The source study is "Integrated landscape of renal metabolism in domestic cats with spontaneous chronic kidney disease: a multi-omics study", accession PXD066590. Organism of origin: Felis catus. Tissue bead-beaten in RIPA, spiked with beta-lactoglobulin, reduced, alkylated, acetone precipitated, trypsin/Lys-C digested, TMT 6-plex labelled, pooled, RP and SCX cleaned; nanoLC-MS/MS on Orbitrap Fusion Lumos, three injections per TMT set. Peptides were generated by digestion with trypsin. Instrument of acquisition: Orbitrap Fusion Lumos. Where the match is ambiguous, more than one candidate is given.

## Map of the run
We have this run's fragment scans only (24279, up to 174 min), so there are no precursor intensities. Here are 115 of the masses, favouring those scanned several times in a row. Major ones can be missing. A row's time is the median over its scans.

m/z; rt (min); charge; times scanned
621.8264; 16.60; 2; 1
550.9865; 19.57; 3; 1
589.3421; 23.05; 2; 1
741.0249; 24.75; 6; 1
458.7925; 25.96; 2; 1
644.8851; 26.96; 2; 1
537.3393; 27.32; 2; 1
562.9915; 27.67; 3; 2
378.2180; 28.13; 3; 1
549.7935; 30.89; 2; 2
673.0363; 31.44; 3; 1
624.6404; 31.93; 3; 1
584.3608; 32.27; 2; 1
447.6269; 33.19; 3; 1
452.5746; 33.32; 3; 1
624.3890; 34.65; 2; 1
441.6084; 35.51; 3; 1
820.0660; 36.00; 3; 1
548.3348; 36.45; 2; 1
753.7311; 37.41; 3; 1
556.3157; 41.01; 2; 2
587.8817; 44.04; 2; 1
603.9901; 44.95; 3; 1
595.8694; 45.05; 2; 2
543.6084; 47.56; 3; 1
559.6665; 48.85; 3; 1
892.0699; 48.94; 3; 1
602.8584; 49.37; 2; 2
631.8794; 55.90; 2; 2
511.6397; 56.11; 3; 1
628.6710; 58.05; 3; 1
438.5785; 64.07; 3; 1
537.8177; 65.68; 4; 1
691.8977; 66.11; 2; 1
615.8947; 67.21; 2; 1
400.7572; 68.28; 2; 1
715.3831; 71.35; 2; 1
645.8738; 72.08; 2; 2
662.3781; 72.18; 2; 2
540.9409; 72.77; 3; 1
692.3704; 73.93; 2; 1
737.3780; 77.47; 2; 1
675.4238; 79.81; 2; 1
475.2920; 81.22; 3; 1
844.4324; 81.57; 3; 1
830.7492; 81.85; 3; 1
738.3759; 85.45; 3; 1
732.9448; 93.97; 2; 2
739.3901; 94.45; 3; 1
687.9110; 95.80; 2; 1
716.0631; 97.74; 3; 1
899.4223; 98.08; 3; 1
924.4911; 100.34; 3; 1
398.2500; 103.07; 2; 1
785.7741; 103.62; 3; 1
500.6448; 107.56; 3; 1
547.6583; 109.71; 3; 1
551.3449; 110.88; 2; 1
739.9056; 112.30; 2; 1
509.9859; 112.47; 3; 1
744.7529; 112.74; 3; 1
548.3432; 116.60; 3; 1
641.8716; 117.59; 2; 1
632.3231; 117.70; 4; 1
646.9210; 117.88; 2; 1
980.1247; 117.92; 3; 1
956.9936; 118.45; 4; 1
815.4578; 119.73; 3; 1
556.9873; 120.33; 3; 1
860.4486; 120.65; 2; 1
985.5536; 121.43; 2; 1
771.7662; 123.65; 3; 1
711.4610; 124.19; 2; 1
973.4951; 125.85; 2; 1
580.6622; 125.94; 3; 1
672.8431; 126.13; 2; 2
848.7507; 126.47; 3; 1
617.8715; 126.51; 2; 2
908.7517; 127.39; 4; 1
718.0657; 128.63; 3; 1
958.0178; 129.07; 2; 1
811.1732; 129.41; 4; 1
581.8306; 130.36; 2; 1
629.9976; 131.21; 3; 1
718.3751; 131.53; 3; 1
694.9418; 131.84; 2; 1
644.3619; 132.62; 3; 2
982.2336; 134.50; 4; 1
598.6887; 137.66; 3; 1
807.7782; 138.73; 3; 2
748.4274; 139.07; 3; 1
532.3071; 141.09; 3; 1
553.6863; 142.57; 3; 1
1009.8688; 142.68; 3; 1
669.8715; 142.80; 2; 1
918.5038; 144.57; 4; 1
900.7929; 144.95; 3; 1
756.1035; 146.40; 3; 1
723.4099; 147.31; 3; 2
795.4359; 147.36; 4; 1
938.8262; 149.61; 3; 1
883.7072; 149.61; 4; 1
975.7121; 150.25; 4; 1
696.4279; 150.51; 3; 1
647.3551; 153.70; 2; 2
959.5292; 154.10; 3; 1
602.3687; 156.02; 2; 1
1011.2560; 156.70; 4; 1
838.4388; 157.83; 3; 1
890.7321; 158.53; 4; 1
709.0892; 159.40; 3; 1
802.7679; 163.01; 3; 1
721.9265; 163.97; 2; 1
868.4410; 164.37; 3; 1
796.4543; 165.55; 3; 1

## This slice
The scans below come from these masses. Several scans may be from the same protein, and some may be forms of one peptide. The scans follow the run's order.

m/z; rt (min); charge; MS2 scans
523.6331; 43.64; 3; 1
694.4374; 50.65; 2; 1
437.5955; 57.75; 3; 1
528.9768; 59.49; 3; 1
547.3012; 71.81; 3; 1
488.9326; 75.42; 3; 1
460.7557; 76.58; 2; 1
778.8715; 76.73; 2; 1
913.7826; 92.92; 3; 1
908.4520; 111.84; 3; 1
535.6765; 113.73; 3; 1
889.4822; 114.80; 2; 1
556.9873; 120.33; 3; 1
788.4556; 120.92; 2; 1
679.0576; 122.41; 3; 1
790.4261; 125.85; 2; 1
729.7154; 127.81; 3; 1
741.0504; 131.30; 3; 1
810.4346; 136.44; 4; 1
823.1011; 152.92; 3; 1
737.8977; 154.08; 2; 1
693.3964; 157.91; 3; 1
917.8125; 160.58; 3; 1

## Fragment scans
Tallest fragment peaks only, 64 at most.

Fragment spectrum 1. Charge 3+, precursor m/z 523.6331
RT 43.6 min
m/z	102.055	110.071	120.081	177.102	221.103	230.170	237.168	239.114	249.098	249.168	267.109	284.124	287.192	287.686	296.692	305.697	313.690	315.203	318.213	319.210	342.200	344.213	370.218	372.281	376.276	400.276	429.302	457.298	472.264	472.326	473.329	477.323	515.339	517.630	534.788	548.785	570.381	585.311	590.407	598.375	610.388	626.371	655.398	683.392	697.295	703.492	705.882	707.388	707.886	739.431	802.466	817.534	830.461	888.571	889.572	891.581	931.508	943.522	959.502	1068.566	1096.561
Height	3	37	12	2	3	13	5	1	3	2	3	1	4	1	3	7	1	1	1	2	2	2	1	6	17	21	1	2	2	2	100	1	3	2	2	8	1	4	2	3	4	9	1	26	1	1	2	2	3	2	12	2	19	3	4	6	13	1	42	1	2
What each peak is: 376.276 y1 +K(tmt), 473.329 y2 +P, 237.168 y2^2, 610.388 y3 +H, 305.697 y3^2, 739.431 y4 +E, 370.218 y4^2, 943.522 y6 +GF, 472.264 y6^2, 585.311 y8^2 +PE, 287.192 b1 +(tmt)-G, 400.276 b2 +L, 626.371 b4 +PE, 683.392 b5 +G, 830.461 b6 +F, 959.502 b7 +E, 1096.561 b8 +H, 548.785 b8^2, 372.281 a2, 598.375 a4, 655.398 a5, 802.466 a6, 931.508 a7, 1068.566 a8, 517.630 prec-H2O^3, 239.114 int. EH-CO, 249.098 int. EH-H2O, 267.109 int. EH, 284.124 int. PEG, 697.295 int. PEGFEH, 102.055 E immonium, 110.071 H immonium, 120.081 F immonium, 230.170 cleaved tag
Potential peptides:
* (tmt)-GLPEGFEHPK(tmt): 0.99

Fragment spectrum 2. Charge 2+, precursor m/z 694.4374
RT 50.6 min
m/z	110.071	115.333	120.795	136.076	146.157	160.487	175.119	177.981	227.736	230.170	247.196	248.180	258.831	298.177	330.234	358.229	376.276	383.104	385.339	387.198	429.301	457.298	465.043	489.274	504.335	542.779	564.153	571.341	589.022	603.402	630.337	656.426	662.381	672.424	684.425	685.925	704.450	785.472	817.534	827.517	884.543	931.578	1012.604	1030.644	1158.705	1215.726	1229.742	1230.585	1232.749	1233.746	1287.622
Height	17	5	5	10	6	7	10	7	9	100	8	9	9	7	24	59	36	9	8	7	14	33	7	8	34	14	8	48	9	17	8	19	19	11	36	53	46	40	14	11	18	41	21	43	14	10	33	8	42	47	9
What each peak is: 376.276 y1 +K(tmt), 504.335 y2 +Q, 603.402 y3 +V, 704.450 y4 +T, 817.534 y5 +I, 931.578 y6 +N, 1030.644 y7 +V, 358.229 b1 +(tmt)-Q, 457.298 b2 +V, 571.341 b3 +N, 684.425 b4 +I, 785.472 b5 +T, 884.543 b6 +V, 1012.604 b7 +Q, 330.234 a1, 429.301 a2, 656.426 a4, 685.925 prec-NH3^2, 230.170 cleaved tag
Potential peptides:
* (tmt)-QVNITVQK(tmt): 0.99

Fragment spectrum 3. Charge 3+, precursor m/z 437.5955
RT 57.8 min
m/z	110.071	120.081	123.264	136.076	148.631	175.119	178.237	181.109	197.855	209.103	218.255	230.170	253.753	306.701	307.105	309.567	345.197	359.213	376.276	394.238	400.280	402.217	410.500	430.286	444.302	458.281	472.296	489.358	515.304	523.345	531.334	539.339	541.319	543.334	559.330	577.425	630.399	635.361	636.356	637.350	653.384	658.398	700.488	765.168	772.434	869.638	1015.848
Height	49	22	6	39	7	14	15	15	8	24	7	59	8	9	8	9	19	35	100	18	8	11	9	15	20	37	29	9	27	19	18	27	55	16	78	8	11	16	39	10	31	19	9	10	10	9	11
What each peak is: 376.276 y1 +K(tmt), 539.339 y2 +Y, 653.384 y3 +N, 345.197 b1 +(tmt)-D, 458.281 b2 +L, 559.330 b3 +T, 658.398 b4 +V, 772.434 b5 +N, 636.356 y3-NH3, 541.319 b3-H2O, 430.286 a2, 531.334 a3, 630.399 a4, 136.076 Y immonium, 230.170 cleaved tag
Potential peptides:
* (tmt)-DLTVNYK(tmt): 0.99

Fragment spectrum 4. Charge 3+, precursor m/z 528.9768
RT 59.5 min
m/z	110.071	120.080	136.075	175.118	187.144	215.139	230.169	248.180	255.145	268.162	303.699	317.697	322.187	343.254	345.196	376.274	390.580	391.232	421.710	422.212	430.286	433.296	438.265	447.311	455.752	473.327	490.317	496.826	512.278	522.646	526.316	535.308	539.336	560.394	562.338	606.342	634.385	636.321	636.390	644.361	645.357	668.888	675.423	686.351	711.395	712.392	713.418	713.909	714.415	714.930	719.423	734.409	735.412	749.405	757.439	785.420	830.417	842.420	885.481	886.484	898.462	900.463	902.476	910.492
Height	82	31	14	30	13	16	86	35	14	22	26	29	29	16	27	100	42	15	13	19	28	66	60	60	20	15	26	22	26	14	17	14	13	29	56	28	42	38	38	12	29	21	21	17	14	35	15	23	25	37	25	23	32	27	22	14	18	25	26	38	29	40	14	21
What each peak is: 376.274 y1 +K(tmt), 433.296 y2 +G, 562.338 y3 +E, 675.423 y4 +L, 438.265 b2 +(tmt)-HA, 268.162 b3^2 +P, 634.385 b4 +V, 317.697 b4^2, 391.232 b5^2 +F, 910.492 b6 +E, 455.752 b6^2, 110.071 H immonium, 120.080 F immonium, 230.169 cleaved tag
Potential peptides:
* (tmt)-HAPVFELEGK(tmt): 0.99

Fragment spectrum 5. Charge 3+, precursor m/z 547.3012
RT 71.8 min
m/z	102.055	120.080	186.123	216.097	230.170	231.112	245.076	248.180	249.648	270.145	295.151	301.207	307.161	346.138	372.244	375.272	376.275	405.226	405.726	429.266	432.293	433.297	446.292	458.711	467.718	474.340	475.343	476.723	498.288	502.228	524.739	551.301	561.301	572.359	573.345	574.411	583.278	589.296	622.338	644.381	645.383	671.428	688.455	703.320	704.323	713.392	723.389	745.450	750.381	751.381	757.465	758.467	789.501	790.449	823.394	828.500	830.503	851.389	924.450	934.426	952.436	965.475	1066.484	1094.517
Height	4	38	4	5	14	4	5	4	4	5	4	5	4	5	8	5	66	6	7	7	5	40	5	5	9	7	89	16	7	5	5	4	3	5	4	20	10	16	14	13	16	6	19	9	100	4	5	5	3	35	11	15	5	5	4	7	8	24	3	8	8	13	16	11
What each peak is: 376.275 y1 +K(tmt), 475.343 y2 +V, 574.411 y3 +V, 688.455 y4 +N, 789.501 y5 +T, 301.207 b1 +(tmt)-A, 372.244 b2 +A, 429.266 b3 +G, 589.296 b4 +C(cam), 704.323 b5 +D, 851.389 b6 +F, 952.436 b7 +T, 1066.484 b8 +N, 671.428 y4-NH3, 934.426 b7-H2O, 561.301 a4, 823.394 a6, 216.097 int. TN, 120.080 F immonium, 230.170 cleaved tag
Potential peptides:
* (tmt)-AAGC(cam)DFTNVVK(tmt): 0.99

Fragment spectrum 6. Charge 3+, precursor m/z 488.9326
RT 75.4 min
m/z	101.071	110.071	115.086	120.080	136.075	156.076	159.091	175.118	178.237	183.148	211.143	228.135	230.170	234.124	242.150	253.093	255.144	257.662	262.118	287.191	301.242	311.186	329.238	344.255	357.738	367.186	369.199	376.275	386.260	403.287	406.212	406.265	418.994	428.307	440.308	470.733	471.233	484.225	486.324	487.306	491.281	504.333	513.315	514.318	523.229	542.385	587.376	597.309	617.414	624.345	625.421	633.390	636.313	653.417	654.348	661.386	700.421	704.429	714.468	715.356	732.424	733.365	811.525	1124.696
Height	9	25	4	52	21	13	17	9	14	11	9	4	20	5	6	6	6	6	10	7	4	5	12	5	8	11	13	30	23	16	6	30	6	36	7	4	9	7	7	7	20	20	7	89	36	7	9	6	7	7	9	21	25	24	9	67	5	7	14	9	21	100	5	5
What each peak is: 175.118 y1 +R, 523.229 y4 +STC(cam), 262.118 y4^2, 636.313 y5 +L, 733.365 y6 +P, 367.186 y6^2, 287.191 b1 +(tmt)-G, 386.260 b2 +V, 514.318 b3 +Q, 661.386 b4 +F, 732.424 b5 +A, 715.356 y6-H2O, 486.324 a3, 633.390 a4, 704.429 a5, 183.148 int. PL-CO, 211.143 int. PL, 228.135 int. VQ, 101.071 Q immonium, 120.080 F immonium, 230.170 cleaved tag
Potential peptides:
* (tmt)-GVQFAPLSTC(cam)R: 0.99

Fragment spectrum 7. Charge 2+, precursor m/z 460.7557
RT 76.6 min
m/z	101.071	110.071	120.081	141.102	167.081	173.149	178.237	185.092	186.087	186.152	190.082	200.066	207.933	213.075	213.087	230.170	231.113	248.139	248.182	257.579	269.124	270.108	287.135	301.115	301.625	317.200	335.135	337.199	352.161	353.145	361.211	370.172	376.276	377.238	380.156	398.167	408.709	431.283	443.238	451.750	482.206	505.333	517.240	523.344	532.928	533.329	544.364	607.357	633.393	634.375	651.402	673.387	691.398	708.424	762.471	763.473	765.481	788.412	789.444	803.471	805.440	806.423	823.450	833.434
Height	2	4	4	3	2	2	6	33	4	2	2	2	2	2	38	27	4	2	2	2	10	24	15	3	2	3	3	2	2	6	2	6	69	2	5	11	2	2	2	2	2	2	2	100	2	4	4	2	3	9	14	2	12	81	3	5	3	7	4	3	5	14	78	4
What each peak is: none
Potential peptides: not identified

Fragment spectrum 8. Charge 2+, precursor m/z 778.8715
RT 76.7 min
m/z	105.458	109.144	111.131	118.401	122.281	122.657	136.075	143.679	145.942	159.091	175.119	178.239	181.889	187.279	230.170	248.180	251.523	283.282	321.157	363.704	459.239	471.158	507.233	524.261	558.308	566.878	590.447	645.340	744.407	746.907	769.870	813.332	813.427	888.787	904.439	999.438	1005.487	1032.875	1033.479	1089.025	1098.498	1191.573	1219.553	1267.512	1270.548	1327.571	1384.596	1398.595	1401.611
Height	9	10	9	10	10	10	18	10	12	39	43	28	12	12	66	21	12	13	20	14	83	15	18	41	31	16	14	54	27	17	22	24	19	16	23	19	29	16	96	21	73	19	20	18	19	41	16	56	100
What each peak is: 175.119 y1 +R, 524.261 y3 +WY, 1033.479 b7, 1219.553 b8 +W, 321.157 y2-NH3, 507.233 y3-NH3, 1005.487 a7, 1191.573 a8, 769.870 prec-H2O^2, 136.075 Y immonium, 159.091 W immonium, 230.170 cleaved tag
Potential peptides:
* (tmt)-IQETC(cam)GDWYR: 0.40

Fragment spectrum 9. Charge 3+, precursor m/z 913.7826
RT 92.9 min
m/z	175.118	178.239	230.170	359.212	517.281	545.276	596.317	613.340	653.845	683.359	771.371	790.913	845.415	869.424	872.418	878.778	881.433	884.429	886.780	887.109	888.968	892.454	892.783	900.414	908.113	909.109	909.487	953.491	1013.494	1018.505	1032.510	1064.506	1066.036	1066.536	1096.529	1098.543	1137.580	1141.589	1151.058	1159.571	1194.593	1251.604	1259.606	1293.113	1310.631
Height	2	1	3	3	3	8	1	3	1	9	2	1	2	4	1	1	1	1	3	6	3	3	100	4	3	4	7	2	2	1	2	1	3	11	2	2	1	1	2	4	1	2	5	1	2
What each peak is: 175.118 y1 +R, 613.340 y5, 909.487 y8 +PAQ, 683.359 y11^2 +NWR, 359.212 b1 +(tmt)-E, 545.276 b3 +GE, 771.371 b5 +PE, 900.414 b6 +E, 1013.494 b7 +L, 1259.606 b9 +M(ox)V, 596.317 y5-NH3, 892.454 y8-NH3, 1096.529 b8-CH4SO, 1310.631 b10-CH4SO, 517.281 a3, 872.418 a6, 908.113 prec-NH3^3, 230.170 cleaved tag
Potential peptides:
* (tmt)-EGEPEELM(ox)VDNWRPAQPLNNR: 0.99

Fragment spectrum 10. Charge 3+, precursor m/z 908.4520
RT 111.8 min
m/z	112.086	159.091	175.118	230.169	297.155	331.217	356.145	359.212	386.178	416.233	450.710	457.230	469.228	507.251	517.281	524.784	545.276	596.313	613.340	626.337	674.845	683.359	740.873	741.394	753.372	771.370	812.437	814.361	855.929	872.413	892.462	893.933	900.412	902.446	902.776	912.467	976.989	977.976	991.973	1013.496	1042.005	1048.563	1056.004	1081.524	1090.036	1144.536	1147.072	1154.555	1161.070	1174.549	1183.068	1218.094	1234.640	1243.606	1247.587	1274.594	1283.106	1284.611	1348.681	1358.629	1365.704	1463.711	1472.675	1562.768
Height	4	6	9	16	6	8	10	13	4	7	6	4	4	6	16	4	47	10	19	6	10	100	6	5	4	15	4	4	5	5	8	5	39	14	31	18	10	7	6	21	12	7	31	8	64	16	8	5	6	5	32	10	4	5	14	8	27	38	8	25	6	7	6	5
Against scan 9, the neutral mass is about 15.99 Da lighter. Shared peaks include that scan's b1, b3, b5, b6, b7, y1, y5 and y11^2. Shifted by that mass: that scan's b9 to 1243.606.
What each peak is: 175.118 y1 +R, 613.340 y5, 741.394 y6 +Q, 812.437 y7 +A, 626.337 y10^2 +WRP, 1365.704 y11 +N, 683.359 y11^2, 740.873 y12^2 +D, 855.929 y14^2 +MV, 912.467 y15^2 +L, 976.989 y16^2 +E, 1090.036 y18^2 +PE, 1154.555 y19^2 +E, 1183.068 y20^2 +G, 359.212 b1 +(tmt)-E, 416.233 b2 +G, 545.276 b3 +E, 771.370 b5 +PE, 900.412 b6 +E, 1013.496 b7 +L, 1144.536 b8 +M, 1243.606 b9 +V, 1358.629 b10 +D, 1472.675 b11 +N, 991.973 b15^2, 1056.004 b16^2 +Q, 1161.070 b18^2 +PL, 1218.094 b19^2 +N, 386.178 y3-NH3, 596.313 y5-NH3, 892.462 y8-NH3, 1048.563 y9-NH3, 524.784 y9-NH3^2, 1234.640 y10-NH3, 1348.681 y11-NH3, 674.845 y11-NH3^2, 1463.711 y12-NH3, 1562.768 y13-NH3, 1081.524 y18-NH3^2, 1174.549 y20-NH3^2, 331.217 a1, 517.281 a3, 872.413 a6, 902.446 prec-H2O^3, 902.776 prec-NH3^3, 297.155 int. PAQ, 356.145 int. EPE, 457.230 int. NWR, 469.228 int. PEEL, 112.086 R-NH3 immonium, 159.091 W immonium, 230.169 cleaved tag
Potential peptides:
* (tmt)-EGEPEELMVDNWRPAQPLNNR: 0.99

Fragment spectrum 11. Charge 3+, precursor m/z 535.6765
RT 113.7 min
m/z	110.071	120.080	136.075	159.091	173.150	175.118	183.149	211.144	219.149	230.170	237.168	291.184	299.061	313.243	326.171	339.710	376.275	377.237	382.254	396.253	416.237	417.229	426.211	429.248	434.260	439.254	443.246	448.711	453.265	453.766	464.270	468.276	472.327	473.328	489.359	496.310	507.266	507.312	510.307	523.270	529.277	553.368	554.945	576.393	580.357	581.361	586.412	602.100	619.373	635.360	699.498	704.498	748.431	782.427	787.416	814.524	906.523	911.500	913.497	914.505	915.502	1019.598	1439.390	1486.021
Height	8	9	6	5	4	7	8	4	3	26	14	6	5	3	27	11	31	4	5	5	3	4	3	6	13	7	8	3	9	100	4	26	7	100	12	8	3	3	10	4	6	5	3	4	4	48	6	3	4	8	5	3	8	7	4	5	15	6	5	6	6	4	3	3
What each peak is: 376.275 y1 +K(tmt), 473.328 y2 +P, 237.168 y2^2, 586.412 y3 +L, 699.498 y4 +L, 814.524 y5 +D, 468.276 b2 +(tmt)-TH, 581.361 b3 +L, 291.184 b3^2, 339.710 b4^2 +P, 396.253 b5^2 +I, 906.523 b6 +D, 453.766 b6^2, 510.307 b7^2 +L, 553.368 a3, 183.149 int. LP-CO, 211.144 int. LP, 326.171 int. PID, 439.254 int. LPID, 110.071 H immonium, 230.170 cleaved tag
Potential peptides:
* (tmt)-THLPIDLLPK(tmt): 0.99

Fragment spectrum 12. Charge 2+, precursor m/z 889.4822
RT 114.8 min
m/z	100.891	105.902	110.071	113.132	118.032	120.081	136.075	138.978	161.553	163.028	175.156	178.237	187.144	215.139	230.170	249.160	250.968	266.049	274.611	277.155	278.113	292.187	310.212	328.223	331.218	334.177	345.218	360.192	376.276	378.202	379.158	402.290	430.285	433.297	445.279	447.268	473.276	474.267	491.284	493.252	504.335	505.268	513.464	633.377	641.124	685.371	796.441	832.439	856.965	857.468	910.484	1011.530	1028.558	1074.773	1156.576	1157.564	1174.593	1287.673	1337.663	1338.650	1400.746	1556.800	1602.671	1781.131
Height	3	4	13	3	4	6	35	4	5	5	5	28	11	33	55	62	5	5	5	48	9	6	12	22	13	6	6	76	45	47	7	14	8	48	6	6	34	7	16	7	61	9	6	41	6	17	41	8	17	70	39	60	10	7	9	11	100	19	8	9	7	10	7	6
What each peak is: 376.276 y1 +K(tmt), 433.297 y2 +G, 504.335 y3 +A, 633.377 y4 +E, 796.441 y5 +Y, 910.484 y6 +N, 1011.530 y7 +T, 1174.593 y8 +Y, 1287.673 y9 +I, 277.155 b2 +YI, 378.202 b3 +T, 491.284 b4 +L, 1156.576 y8-H2O, 1157.564 y8-NH3, 360.192 b3-H2O, 473.276 b4-H2O, 249.160 a2, 187.144 int. IT-CO, 215.139 int. IT, 278.113 int. NY, 310.212 int. ITL-H2O, 328.223 int. ITL, 379.158 int. YTN, 136.075 Y immonium, 230.170 cleaved tag
Potential peptides:
* YITLIYTNYEAGK(tmt): 0.99

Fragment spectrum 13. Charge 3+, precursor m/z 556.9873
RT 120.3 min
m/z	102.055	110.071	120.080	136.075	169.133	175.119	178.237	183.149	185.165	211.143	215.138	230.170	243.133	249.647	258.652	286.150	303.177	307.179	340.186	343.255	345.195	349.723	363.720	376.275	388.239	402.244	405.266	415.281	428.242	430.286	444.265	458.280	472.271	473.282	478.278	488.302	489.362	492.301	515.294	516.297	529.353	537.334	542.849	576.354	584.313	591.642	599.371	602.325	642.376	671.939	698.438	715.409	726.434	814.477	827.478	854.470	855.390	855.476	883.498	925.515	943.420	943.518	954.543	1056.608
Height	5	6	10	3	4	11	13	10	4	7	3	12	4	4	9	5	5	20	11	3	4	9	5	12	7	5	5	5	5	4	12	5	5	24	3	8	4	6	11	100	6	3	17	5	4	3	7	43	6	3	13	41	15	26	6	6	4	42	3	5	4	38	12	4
What each peak is: 175.119 y1 +R, 303.177 y2 +Q, 402.244 y3 +V, 473.282 y4 +A, 602.325 y5 +E, 715.409 y6 +L, 814.477 y7 +V, 943.518 y8 +E, 1056.608 y9 +L, 388.239 b2 +(tmt)-GT, 516.297 b3 +Q, 726.434 b5 +PL, 855.476 b6 +E, 954.543 b7 +V, 286.150 y2-NH3, 584.313 y5-H2O, 925.515 y8-H2O, 488.302 a3, 698.438 a5, 827.478 a6, 183.149 int. PL-CO, 211.143 int. PL, 215.138 int. LE-CO, 243.133 int. LE, 340.186 int. PLE, 102.055 E immonium, 230.170 cleaved tag
Potential peptides:
* (tmt)-GTQPLEVLEAVQR: 0.99

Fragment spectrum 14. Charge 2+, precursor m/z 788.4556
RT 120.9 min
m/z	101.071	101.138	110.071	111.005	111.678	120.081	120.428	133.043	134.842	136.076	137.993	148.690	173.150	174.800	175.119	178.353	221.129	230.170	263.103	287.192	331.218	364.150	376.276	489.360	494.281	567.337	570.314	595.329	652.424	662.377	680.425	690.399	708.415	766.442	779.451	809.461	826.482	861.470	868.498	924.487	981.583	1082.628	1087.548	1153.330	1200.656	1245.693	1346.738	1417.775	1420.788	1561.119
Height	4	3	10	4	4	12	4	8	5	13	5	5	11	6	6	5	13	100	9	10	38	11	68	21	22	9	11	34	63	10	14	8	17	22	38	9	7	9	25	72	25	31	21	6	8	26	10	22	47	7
What each peak is: 376.276 y1 +K(tmt), 489.360 y2 +L, 652.424 y3 +Y, 868.498 y5 +TD, 981.583 y6 +L, 1082.628 y7 +T, 1245.693 y8 +Y, 331.218 b1 +(tmt)-T, 494.281 b2 +Y, 595.329 b3 +T, 708.415 b4 +L, 809.461 b5 +T, 924.487 b6 +D, 1087.548 b7 +Y, 690.399 b4-H2O, 567.337 a3, 779.451 prec-H2O^2, 136.076 Y immonium, 230.170 cleaved tag
Potential peptides:
* (tmt)-TYTLTDYLK(tmt): 0.99

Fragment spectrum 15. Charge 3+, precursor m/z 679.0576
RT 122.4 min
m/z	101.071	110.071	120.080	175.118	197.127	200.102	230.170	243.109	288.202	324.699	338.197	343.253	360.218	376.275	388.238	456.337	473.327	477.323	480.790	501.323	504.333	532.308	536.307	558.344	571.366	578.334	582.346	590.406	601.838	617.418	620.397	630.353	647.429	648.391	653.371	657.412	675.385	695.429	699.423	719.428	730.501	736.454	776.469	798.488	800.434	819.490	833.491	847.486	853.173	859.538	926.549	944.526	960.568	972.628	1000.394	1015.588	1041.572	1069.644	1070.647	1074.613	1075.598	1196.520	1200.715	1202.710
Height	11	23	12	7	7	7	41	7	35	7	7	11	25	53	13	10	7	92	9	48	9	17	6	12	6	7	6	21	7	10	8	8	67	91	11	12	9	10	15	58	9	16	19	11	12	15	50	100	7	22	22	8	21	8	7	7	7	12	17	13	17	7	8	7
What each peak is: 376.275 y1 +K(tmt), 477.323 y2 +T, 590.406 y3 +I, 647.429 y4 +G, 776.469 y5 +E, 833.491 y6 +G, 1075.598 y8 +NQ, 388.238 b2 +(tmt)-SA, 501.323 b3 +L, 648.391 b4 +F, 719.428 b5 +A, 847.486 b6 +Q, 960.568 b7 +L, 1074.613 b8 +N, 944.526 y7-NH3, 473.327 a3, 620.397 a4, 819.490 a6, 200.102 int. AQ, 243.109 int. NQ, 101.071 Q immonium, 120.080 F immonium, 230.170 cleaved tag
Potential peptides:
* (tmt)-SALFAQLNQGEGITK(tmt): 0.99

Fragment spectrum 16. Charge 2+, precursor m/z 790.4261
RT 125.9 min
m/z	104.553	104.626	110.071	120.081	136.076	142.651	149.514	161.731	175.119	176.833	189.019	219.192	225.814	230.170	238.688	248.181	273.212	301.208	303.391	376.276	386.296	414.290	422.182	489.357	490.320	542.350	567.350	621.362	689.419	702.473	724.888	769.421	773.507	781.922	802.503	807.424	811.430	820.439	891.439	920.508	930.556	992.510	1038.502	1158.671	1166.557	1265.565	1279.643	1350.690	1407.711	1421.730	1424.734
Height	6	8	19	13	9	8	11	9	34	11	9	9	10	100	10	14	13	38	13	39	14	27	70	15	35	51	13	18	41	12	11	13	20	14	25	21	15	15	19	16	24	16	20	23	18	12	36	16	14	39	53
What each peak is: 175.119 y1 +R, 422.182 y3 +SC(cam), 891.439 y7, 1038.502 y8 +F, 1166.557 y9 +Q, 1279.643 y10 +L, 301.208 b1 +(tmt)-A, 414.290 b2 +L, 542.350 b3 +Q, 689.419 b4 +F, 802.503 b5 +L, 930.556 b6 +Q, 1158.671 b8 +ID, 273.212 a1, 386.296 a2, 781.922 prec-NH3^2, 120.081 F immonium, 230.170 cleaved tag
Potential peptides:
* (tmt)-ALQFLQIDSC(cam)R: 0.99

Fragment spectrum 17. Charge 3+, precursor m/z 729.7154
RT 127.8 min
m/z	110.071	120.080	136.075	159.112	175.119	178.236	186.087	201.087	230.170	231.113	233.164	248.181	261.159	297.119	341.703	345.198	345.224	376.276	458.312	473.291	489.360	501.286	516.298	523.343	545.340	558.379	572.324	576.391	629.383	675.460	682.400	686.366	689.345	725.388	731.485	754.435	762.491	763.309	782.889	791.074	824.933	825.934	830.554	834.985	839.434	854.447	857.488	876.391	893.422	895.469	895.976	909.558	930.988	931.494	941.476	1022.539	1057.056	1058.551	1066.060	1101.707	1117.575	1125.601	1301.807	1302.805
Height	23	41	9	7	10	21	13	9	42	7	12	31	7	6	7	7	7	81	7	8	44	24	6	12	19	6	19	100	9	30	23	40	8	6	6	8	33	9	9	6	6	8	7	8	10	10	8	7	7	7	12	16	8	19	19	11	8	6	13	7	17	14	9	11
What each peak is: 376.276 y1 +K(tmt), 489.360 y2 +L, 576.391 y3 +S, 675.460 y4 +V, 762.491 y5 +S, 909.558 y6 +F, 261.159 b2 +FL, 893.422 b8, 558.379 y3-H2O, 825.934 y13-H2O^2, 854.447 y14-H2O^2, 763.309 b7-NH3, 876.391 b8-NH3, 233.164 a2, 186.087 int. GQ, 201.087 int. AE, 120.080 F immonium, 230.170 cleaved tag
Potential peptides:
* FLNSGTC(cam)IAEGQFSVSLK(tmt): 0.90

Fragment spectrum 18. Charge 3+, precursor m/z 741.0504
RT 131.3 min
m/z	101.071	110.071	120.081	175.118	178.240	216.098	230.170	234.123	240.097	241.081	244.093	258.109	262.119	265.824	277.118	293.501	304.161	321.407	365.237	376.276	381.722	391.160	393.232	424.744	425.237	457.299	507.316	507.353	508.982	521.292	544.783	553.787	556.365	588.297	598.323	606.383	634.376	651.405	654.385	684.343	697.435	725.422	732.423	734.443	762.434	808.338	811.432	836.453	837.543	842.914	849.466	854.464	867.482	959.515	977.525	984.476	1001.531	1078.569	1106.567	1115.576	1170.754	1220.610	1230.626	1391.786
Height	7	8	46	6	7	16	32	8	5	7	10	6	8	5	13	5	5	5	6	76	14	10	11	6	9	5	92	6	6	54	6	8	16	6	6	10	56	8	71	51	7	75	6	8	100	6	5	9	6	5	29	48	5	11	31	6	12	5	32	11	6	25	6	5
What each peak is: 376.276 y1 +K(tmt), 507.316 y2 +M, 654.385 y3 +F, 725.422 y4 +A, 854.464 y5 +E, 1001.531 y6 +F, 1115.576 y7 +N, 393.232 b1 +(tmt)-Y, 521.292 b2 +Q, 634.376 b3 +L, 762.434 b4 +Q, 849.466 b5 +S, 977.525 b6 +Q, 1106.567 b7 +E, 1220.610 b8 +N, 836.453 y5-H2O, 959.515 b6-H2O, 365.237 a1, 606.383 a3, 734.443 a4, 1078.569 a7, 216.098 int. QS, 234.123 int. NF-CO, 240.097 int. QE-H2O, 244.093 int. EN, 258.109 int. QE, 262.119 int. NF, 277.118 int. FE, 391.160 int. ENF, 101.071 Q immonium, 120.081 F immonium, 230.170 cleaved tag
Potential peptides:
* (tmt)-YQLQSQENFEAFMK(tmt): 0.99

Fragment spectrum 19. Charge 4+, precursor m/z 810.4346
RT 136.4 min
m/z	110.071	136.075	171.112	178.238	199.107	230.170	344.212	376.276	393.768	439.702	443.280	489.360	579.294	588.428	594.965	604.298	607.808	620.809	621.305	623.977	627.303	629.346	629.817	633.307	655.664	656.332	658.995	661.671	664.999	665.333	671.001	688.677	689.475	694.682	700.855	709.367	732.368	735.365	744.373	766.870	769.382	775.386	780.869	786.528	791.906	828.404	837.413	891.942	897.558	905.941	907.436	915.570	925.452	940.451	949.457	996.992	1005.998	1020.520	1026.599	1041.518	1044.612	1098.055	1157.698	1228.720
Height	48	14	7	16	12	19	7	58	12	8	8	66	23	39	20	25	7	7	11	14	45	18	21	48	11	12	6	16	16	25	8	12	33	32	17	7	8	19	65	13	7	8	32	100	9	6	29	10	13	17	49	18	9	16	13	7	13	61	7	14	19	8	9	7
What each peak is: 376.276 y1 +K(tmt), 489.360 y2 +I, 588.428 y3 +V, 689.475 y4 +T, 786.528 y5 +P, 393.768 y5^2, 915.570 y6 +E, 1044.612 y7 +E, 1157.698 y8 +L, 344.212 b1 +(tmt)-N, 443.280 b2 +V, 629.346 b4 +AD, 744.373 b5 +D, 907.436 b6 +Y, 1020.520 b7 +I, 579.294 b8^2 +H, 629.817 b9^2 +T, 665.333 b10^2 +A, 700.855 b11^2 +A, 780.869 b12^2 +C(cam), 837.413 b13^2 +L, 905.941 b14^2 +H, 604.298 b14^3, 949.457 b15^2 +S, 633.307 b15^3, 1005.998 b16^2 +L, 671.001 b16^3, 1041.518 b17^2 +A, 694.682 b17^3, 1098.055 b18^2 +L, 775.386 b19^3 +E, 897.558 y6-H2O, 1026.599 y7-H2O, 620.809 b9-H2O^2, 621.305 b9-NH3^2, 656.332 b10-H2O^2, 828.404 b13-H2O^2, 940.451 b15-H2O^2, 996.992 b16-H2O^2, 171.112 int. VA, 199.107 int. PT, 110.071 H immonium, 136.075 Y immonium, 230.170 cleaved tag
Potential peptides:
* (tmt)-NVADDYIHTAAC(cam)LHSLALEEPTVIK(tmt): 0.99

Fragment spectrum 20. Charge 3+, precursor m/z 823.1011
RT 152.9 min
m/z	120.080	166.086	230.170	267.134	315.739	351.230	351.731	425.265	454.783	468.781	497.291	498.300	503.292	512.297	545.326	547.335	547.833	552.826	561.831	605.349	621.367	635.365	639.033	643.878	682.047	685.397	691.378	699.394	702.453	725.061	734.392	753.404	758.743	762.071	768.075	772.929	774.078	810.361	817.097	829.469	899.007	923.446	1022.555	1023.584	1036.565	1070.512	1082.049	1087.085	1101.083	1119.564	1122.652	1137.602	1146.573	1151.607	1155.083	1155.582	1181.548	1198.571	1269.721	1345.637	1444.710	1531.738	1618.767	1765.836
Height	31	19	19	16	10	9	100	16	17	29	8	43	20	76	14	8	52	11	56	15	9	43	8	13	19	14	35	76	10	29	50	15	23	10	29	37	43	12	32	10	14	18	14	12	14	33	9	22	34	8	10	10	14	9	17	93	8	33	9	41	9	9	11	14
What each peak is: 166.086 y1 +F, 267.134 y2 +T, 810.361 y6, 923.446 y7 +L, 1070.512 y8 +F, 1198.571 y9 +Q, 1345.637 y10 +F, 1444.710 y11 +V, 1531.738 y12 +S, 1618.767 y13 +S, 1765.836 y14 +F, 702.453 b2 +(tmt)-K(tmt)D, 351.731 b2^2, 425.265 b3^2 +F, 468.781 b4^2 +S, 1023.584 b5 +S, 512.297 b5^2, 1122.652 b6 +V, 561.831 b6^2, 1269.721 b7 +F, 635.365 b7^2, 699.394 b8^2 +Q, 772.929 b9^2 +F, 829.469 b10^2 +L, 1036.565 b13^2 +REE, 1101.083 b14^2 +E, 1151.607 b15^2 +T, 1181.548 y9-NH3, 503.292 b5-H2O^2, 552.826 b6-H2O^2, 899.007 b11-NH3^2, 817.097 prec-H2O^3, 120.080 F immonium, 230.170 cleaved tag
Potential peptides:
* (tmt)-K(tmt)DFSSVFQFLREEETF: 0.99

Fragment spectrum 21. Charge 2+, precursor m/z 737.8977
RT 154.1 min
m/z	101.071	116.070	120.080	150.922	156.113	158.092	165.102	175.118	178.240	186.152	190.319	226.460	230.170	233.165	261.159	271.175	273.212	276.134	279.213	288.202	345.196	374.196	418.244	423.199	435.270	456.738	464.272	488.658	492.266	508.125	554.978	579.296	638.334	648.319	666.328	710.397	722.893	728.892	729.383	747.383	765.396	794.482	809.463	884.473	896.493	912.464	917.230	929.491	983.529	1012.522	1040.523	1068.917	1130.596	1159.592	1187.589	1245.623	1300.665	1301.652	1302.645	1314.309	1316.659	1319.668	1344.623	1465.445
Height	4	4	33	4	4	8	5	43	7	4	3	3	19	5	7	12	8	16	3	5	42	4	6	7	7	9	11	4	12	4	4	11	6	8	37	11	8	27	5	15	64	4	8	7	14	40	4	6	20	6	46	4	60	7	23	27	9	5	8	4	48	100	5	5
What each peak is: 175.118 y1 +R, 288.202 y2 +L, 435.270 y3 +F, 710.397 y5 +FQ, 809.463 y6 +V, 896.493 y7 +S, 983.529 y8 +S, 1130.596 y9 +F, 345.196 b1 +(tmt)-D, 492.266 b2 +F, 579.296 b3 +S, 666.328 b4 +S, 765.396 b5 +V, 912.464 b6 +F, 1040.523 b7 +Q, 1187.589 b8 +F, 1300.665 b9 +L, 158.092 y1-NH3, 271.175 y2-NH3, 418.244 y3-NH3, 648.319 b4-H2O, 747.383 b5-H2O, 464.272 a2, 638.334 a4, 884.473 a6, 1012.522 a7, 1159.592 a8, 728.892 prec-H2O^2, 729.383 prec-NH3^2, 233.165 int. FL-CO, 261.159 int. FL, 276.134 int. FQ, 423.199 int. FQF, 101.071 Q immonium, 120.080 F immonium, 230.170 cleaved tag
Potential peptides:
* (tmt)-DFSSVFQFLR: 0.99

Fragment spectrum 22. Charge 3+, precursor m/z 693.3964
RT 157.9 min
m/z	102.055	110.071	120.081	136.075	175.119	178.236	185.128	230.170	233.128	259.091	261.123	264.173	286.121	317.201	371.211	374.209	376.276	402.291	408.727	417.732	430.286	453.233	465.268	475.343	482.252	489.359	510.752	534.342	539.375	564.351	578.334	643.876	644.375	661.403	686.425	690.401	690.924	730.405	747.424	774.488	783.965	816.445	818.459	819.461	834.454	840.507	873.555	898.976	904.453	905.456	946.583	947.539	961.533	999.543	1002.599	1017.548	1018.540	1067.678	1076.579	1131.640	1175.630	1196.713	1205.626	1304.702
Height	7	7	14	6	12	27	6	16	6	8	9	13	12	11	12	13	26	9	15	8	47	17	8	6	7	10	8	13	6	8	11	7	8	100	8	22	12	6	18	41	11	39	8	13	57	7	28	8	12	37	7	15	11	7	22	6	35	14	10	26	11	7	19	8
What each peak is: 175.119 y1 +R, 564.351 y4 +YLI, 661.403 y5 +P, 774.488 y6 +I, 873.555 y7 +V, 1002.599 y8 +E, 1131.640 y9 +E, 317.201 b1 +(tmt)-S, 430.286 b2 +I, 690.401 b4 +PY, 747.424 b5 +G, 834.454 b6 +S, 947.539 b7 +L, 1076.579 b8 +E, 1205.626 b9 +E, 1304.702 b10 +V, 644.375 y5-NH3, 816.445 b6-H2O, 402.291 a2, 233.128 int. PY-CO, 259.091 int. EE, 261.123 int. PY, 374.209 int. IPY, 102.055 E immonium, 136.075 Y immonium, 230.170 cleaved tag
Potential peptides:
* (tmt)-SIPYGSLEEVIPYLIR: 0.99

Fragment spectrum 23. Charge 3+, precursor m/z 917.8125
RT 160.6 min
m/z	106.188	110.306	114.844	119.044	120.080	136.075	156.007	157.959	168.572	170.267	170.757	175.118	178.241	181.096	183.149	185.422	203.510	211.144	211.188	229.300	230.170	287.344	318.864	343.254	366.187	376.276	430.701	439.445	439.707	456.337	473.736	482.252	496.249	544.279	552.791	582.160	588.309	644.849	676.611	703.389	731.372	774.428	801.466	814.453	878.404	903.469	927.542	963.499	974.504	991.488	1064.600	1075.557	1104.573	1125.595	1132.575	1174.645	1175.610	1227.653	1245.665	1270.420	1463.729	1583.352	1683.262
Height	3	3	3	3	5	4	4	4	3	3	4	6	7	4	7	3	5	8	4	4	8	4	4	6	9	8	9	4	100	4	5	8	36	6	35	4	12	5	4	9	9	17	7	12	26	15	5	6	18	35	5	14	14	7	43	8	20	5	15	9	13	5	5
What each peak is: 175.118 y1 +R, 703.389 y6, 774.428 y7 +A, 903.469 y8 +E, 974.504 y9 +A, 1075.557 y10 +T, 1132.575 y11 +G, 1245.665 y12 +I, 1463.729 y14 +SM, 343.254 b1 +(tmt)-I, 731.372 b4 +C(cam)NN, 878.404 b5 +M(ox), 991.488 b6 +L, 1104.573 b7 +L, 1175.610 b8 +A, 1227.653 y12-H2O, 963.499 a6, 230.170 cleaved tag
Potential peptides:
* (tmt)-IC(cam)NNM(ox)LLAISMIGTAEAMNLGIR: 0.99

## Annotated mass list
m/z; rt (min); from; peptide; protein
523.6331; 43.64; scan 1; (tmt)-GLPEGFEHPK(tmt); CBLIF
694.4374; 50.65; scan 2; (tmt)-QVNITVQK(tmt); HACD3
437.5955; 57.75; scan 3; (tmt)-DLTVNYK(tmt); CBLIF
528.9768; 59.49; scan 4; (tmt)-HAPVFELEGK(tmt); CAP2
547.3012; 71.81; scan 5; (tmt)-AAGC(cam)DFTNVVK(tmt); 2-iminobutanoate/2-iminopropanoate deaminase (A0ABI7YKF6)
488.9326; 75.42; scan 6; (tmt)-GVQFAPLSTC(cam)R; AGPS
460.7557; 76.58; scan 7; unknown; -
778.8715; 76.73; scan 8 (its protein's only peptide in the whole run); (tmt)-IQETC(cam)GDWYR (only a guess); DOCK2, if the peptide is right (rests on one peptide)
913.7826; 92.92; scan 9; (tmt)-EGEPEELM(ox)VDNWRPAQPLNNR; CA2
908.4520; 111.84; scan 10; (tmt)-EGEPEELMVDNWRPAQPLNNR; CA2
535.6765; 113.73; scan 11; (tmt)-THLPIDLLPK(tmt); SULT1B1
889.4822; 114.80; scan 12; YITLIYTNYEAGK(tmt); GSTP1
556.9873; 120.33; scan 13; (tmt)-GTQPLEVLEAVQR; UBA1
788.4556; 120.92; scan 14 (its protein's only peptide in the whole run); (tmt)-TYTLTDYLK(tmt); DPP4 (rests on one peptide)
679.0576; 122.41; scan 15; (tmt)-SALFAQLNQGEGITK(tmt); CAP2
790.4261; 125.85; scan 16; (tmt)-ALQFLQIDSC(cam)R; ENOSF1
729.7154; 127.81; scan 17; FLNSGTC(cam)IAEGQFSVSLK(tmt); CFI
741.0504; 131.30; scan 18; (tmt)-YQLQSQENFEAFMK(tmt); FABP1
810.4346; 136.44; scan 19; (tmt)-NVADDYIHTAAC(cam)LHSLALEEPTVIK(tmt); SNX5
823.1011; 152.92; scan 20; (tmt)-K(tmt)DFSSVFQFLREEETF; HIBADH
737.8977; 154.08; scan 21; (tmt)-DFSSVFQFLR; HIBADH
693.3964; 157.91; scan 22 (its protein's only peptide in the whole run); (tmt)-SIPYGSLEEVIPYLIR; PRODH2 (rests on one peptide)
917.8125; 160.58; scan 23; (tmt)-IC(cam)NNM(ox)LLAISMIGTAEAMNLGIR; HIBADH

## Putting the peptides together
- Scans 1 and 3: 2 peptides of FAD/NAD(P)-binding domain-containing protein (CBLIF, A0ABI7X8H4). These scans cover residues 233-242 and 331-337 of its 527 residues.
- Scans 4 and 15: 2 peptides of Adenylyl cyclase-associated protein (CAP2, A0ABI7YY55). These scans cover residues 377-391 and 437-446 of its 593 residues.
- Scans 20, 21 and 23: 3 peptides of 3-hydroxyisobutyrate dehydrogenase (HIBADH, A0ABI7XB76). These scans cover residues 210-232 and 321-336 of its 336 residues.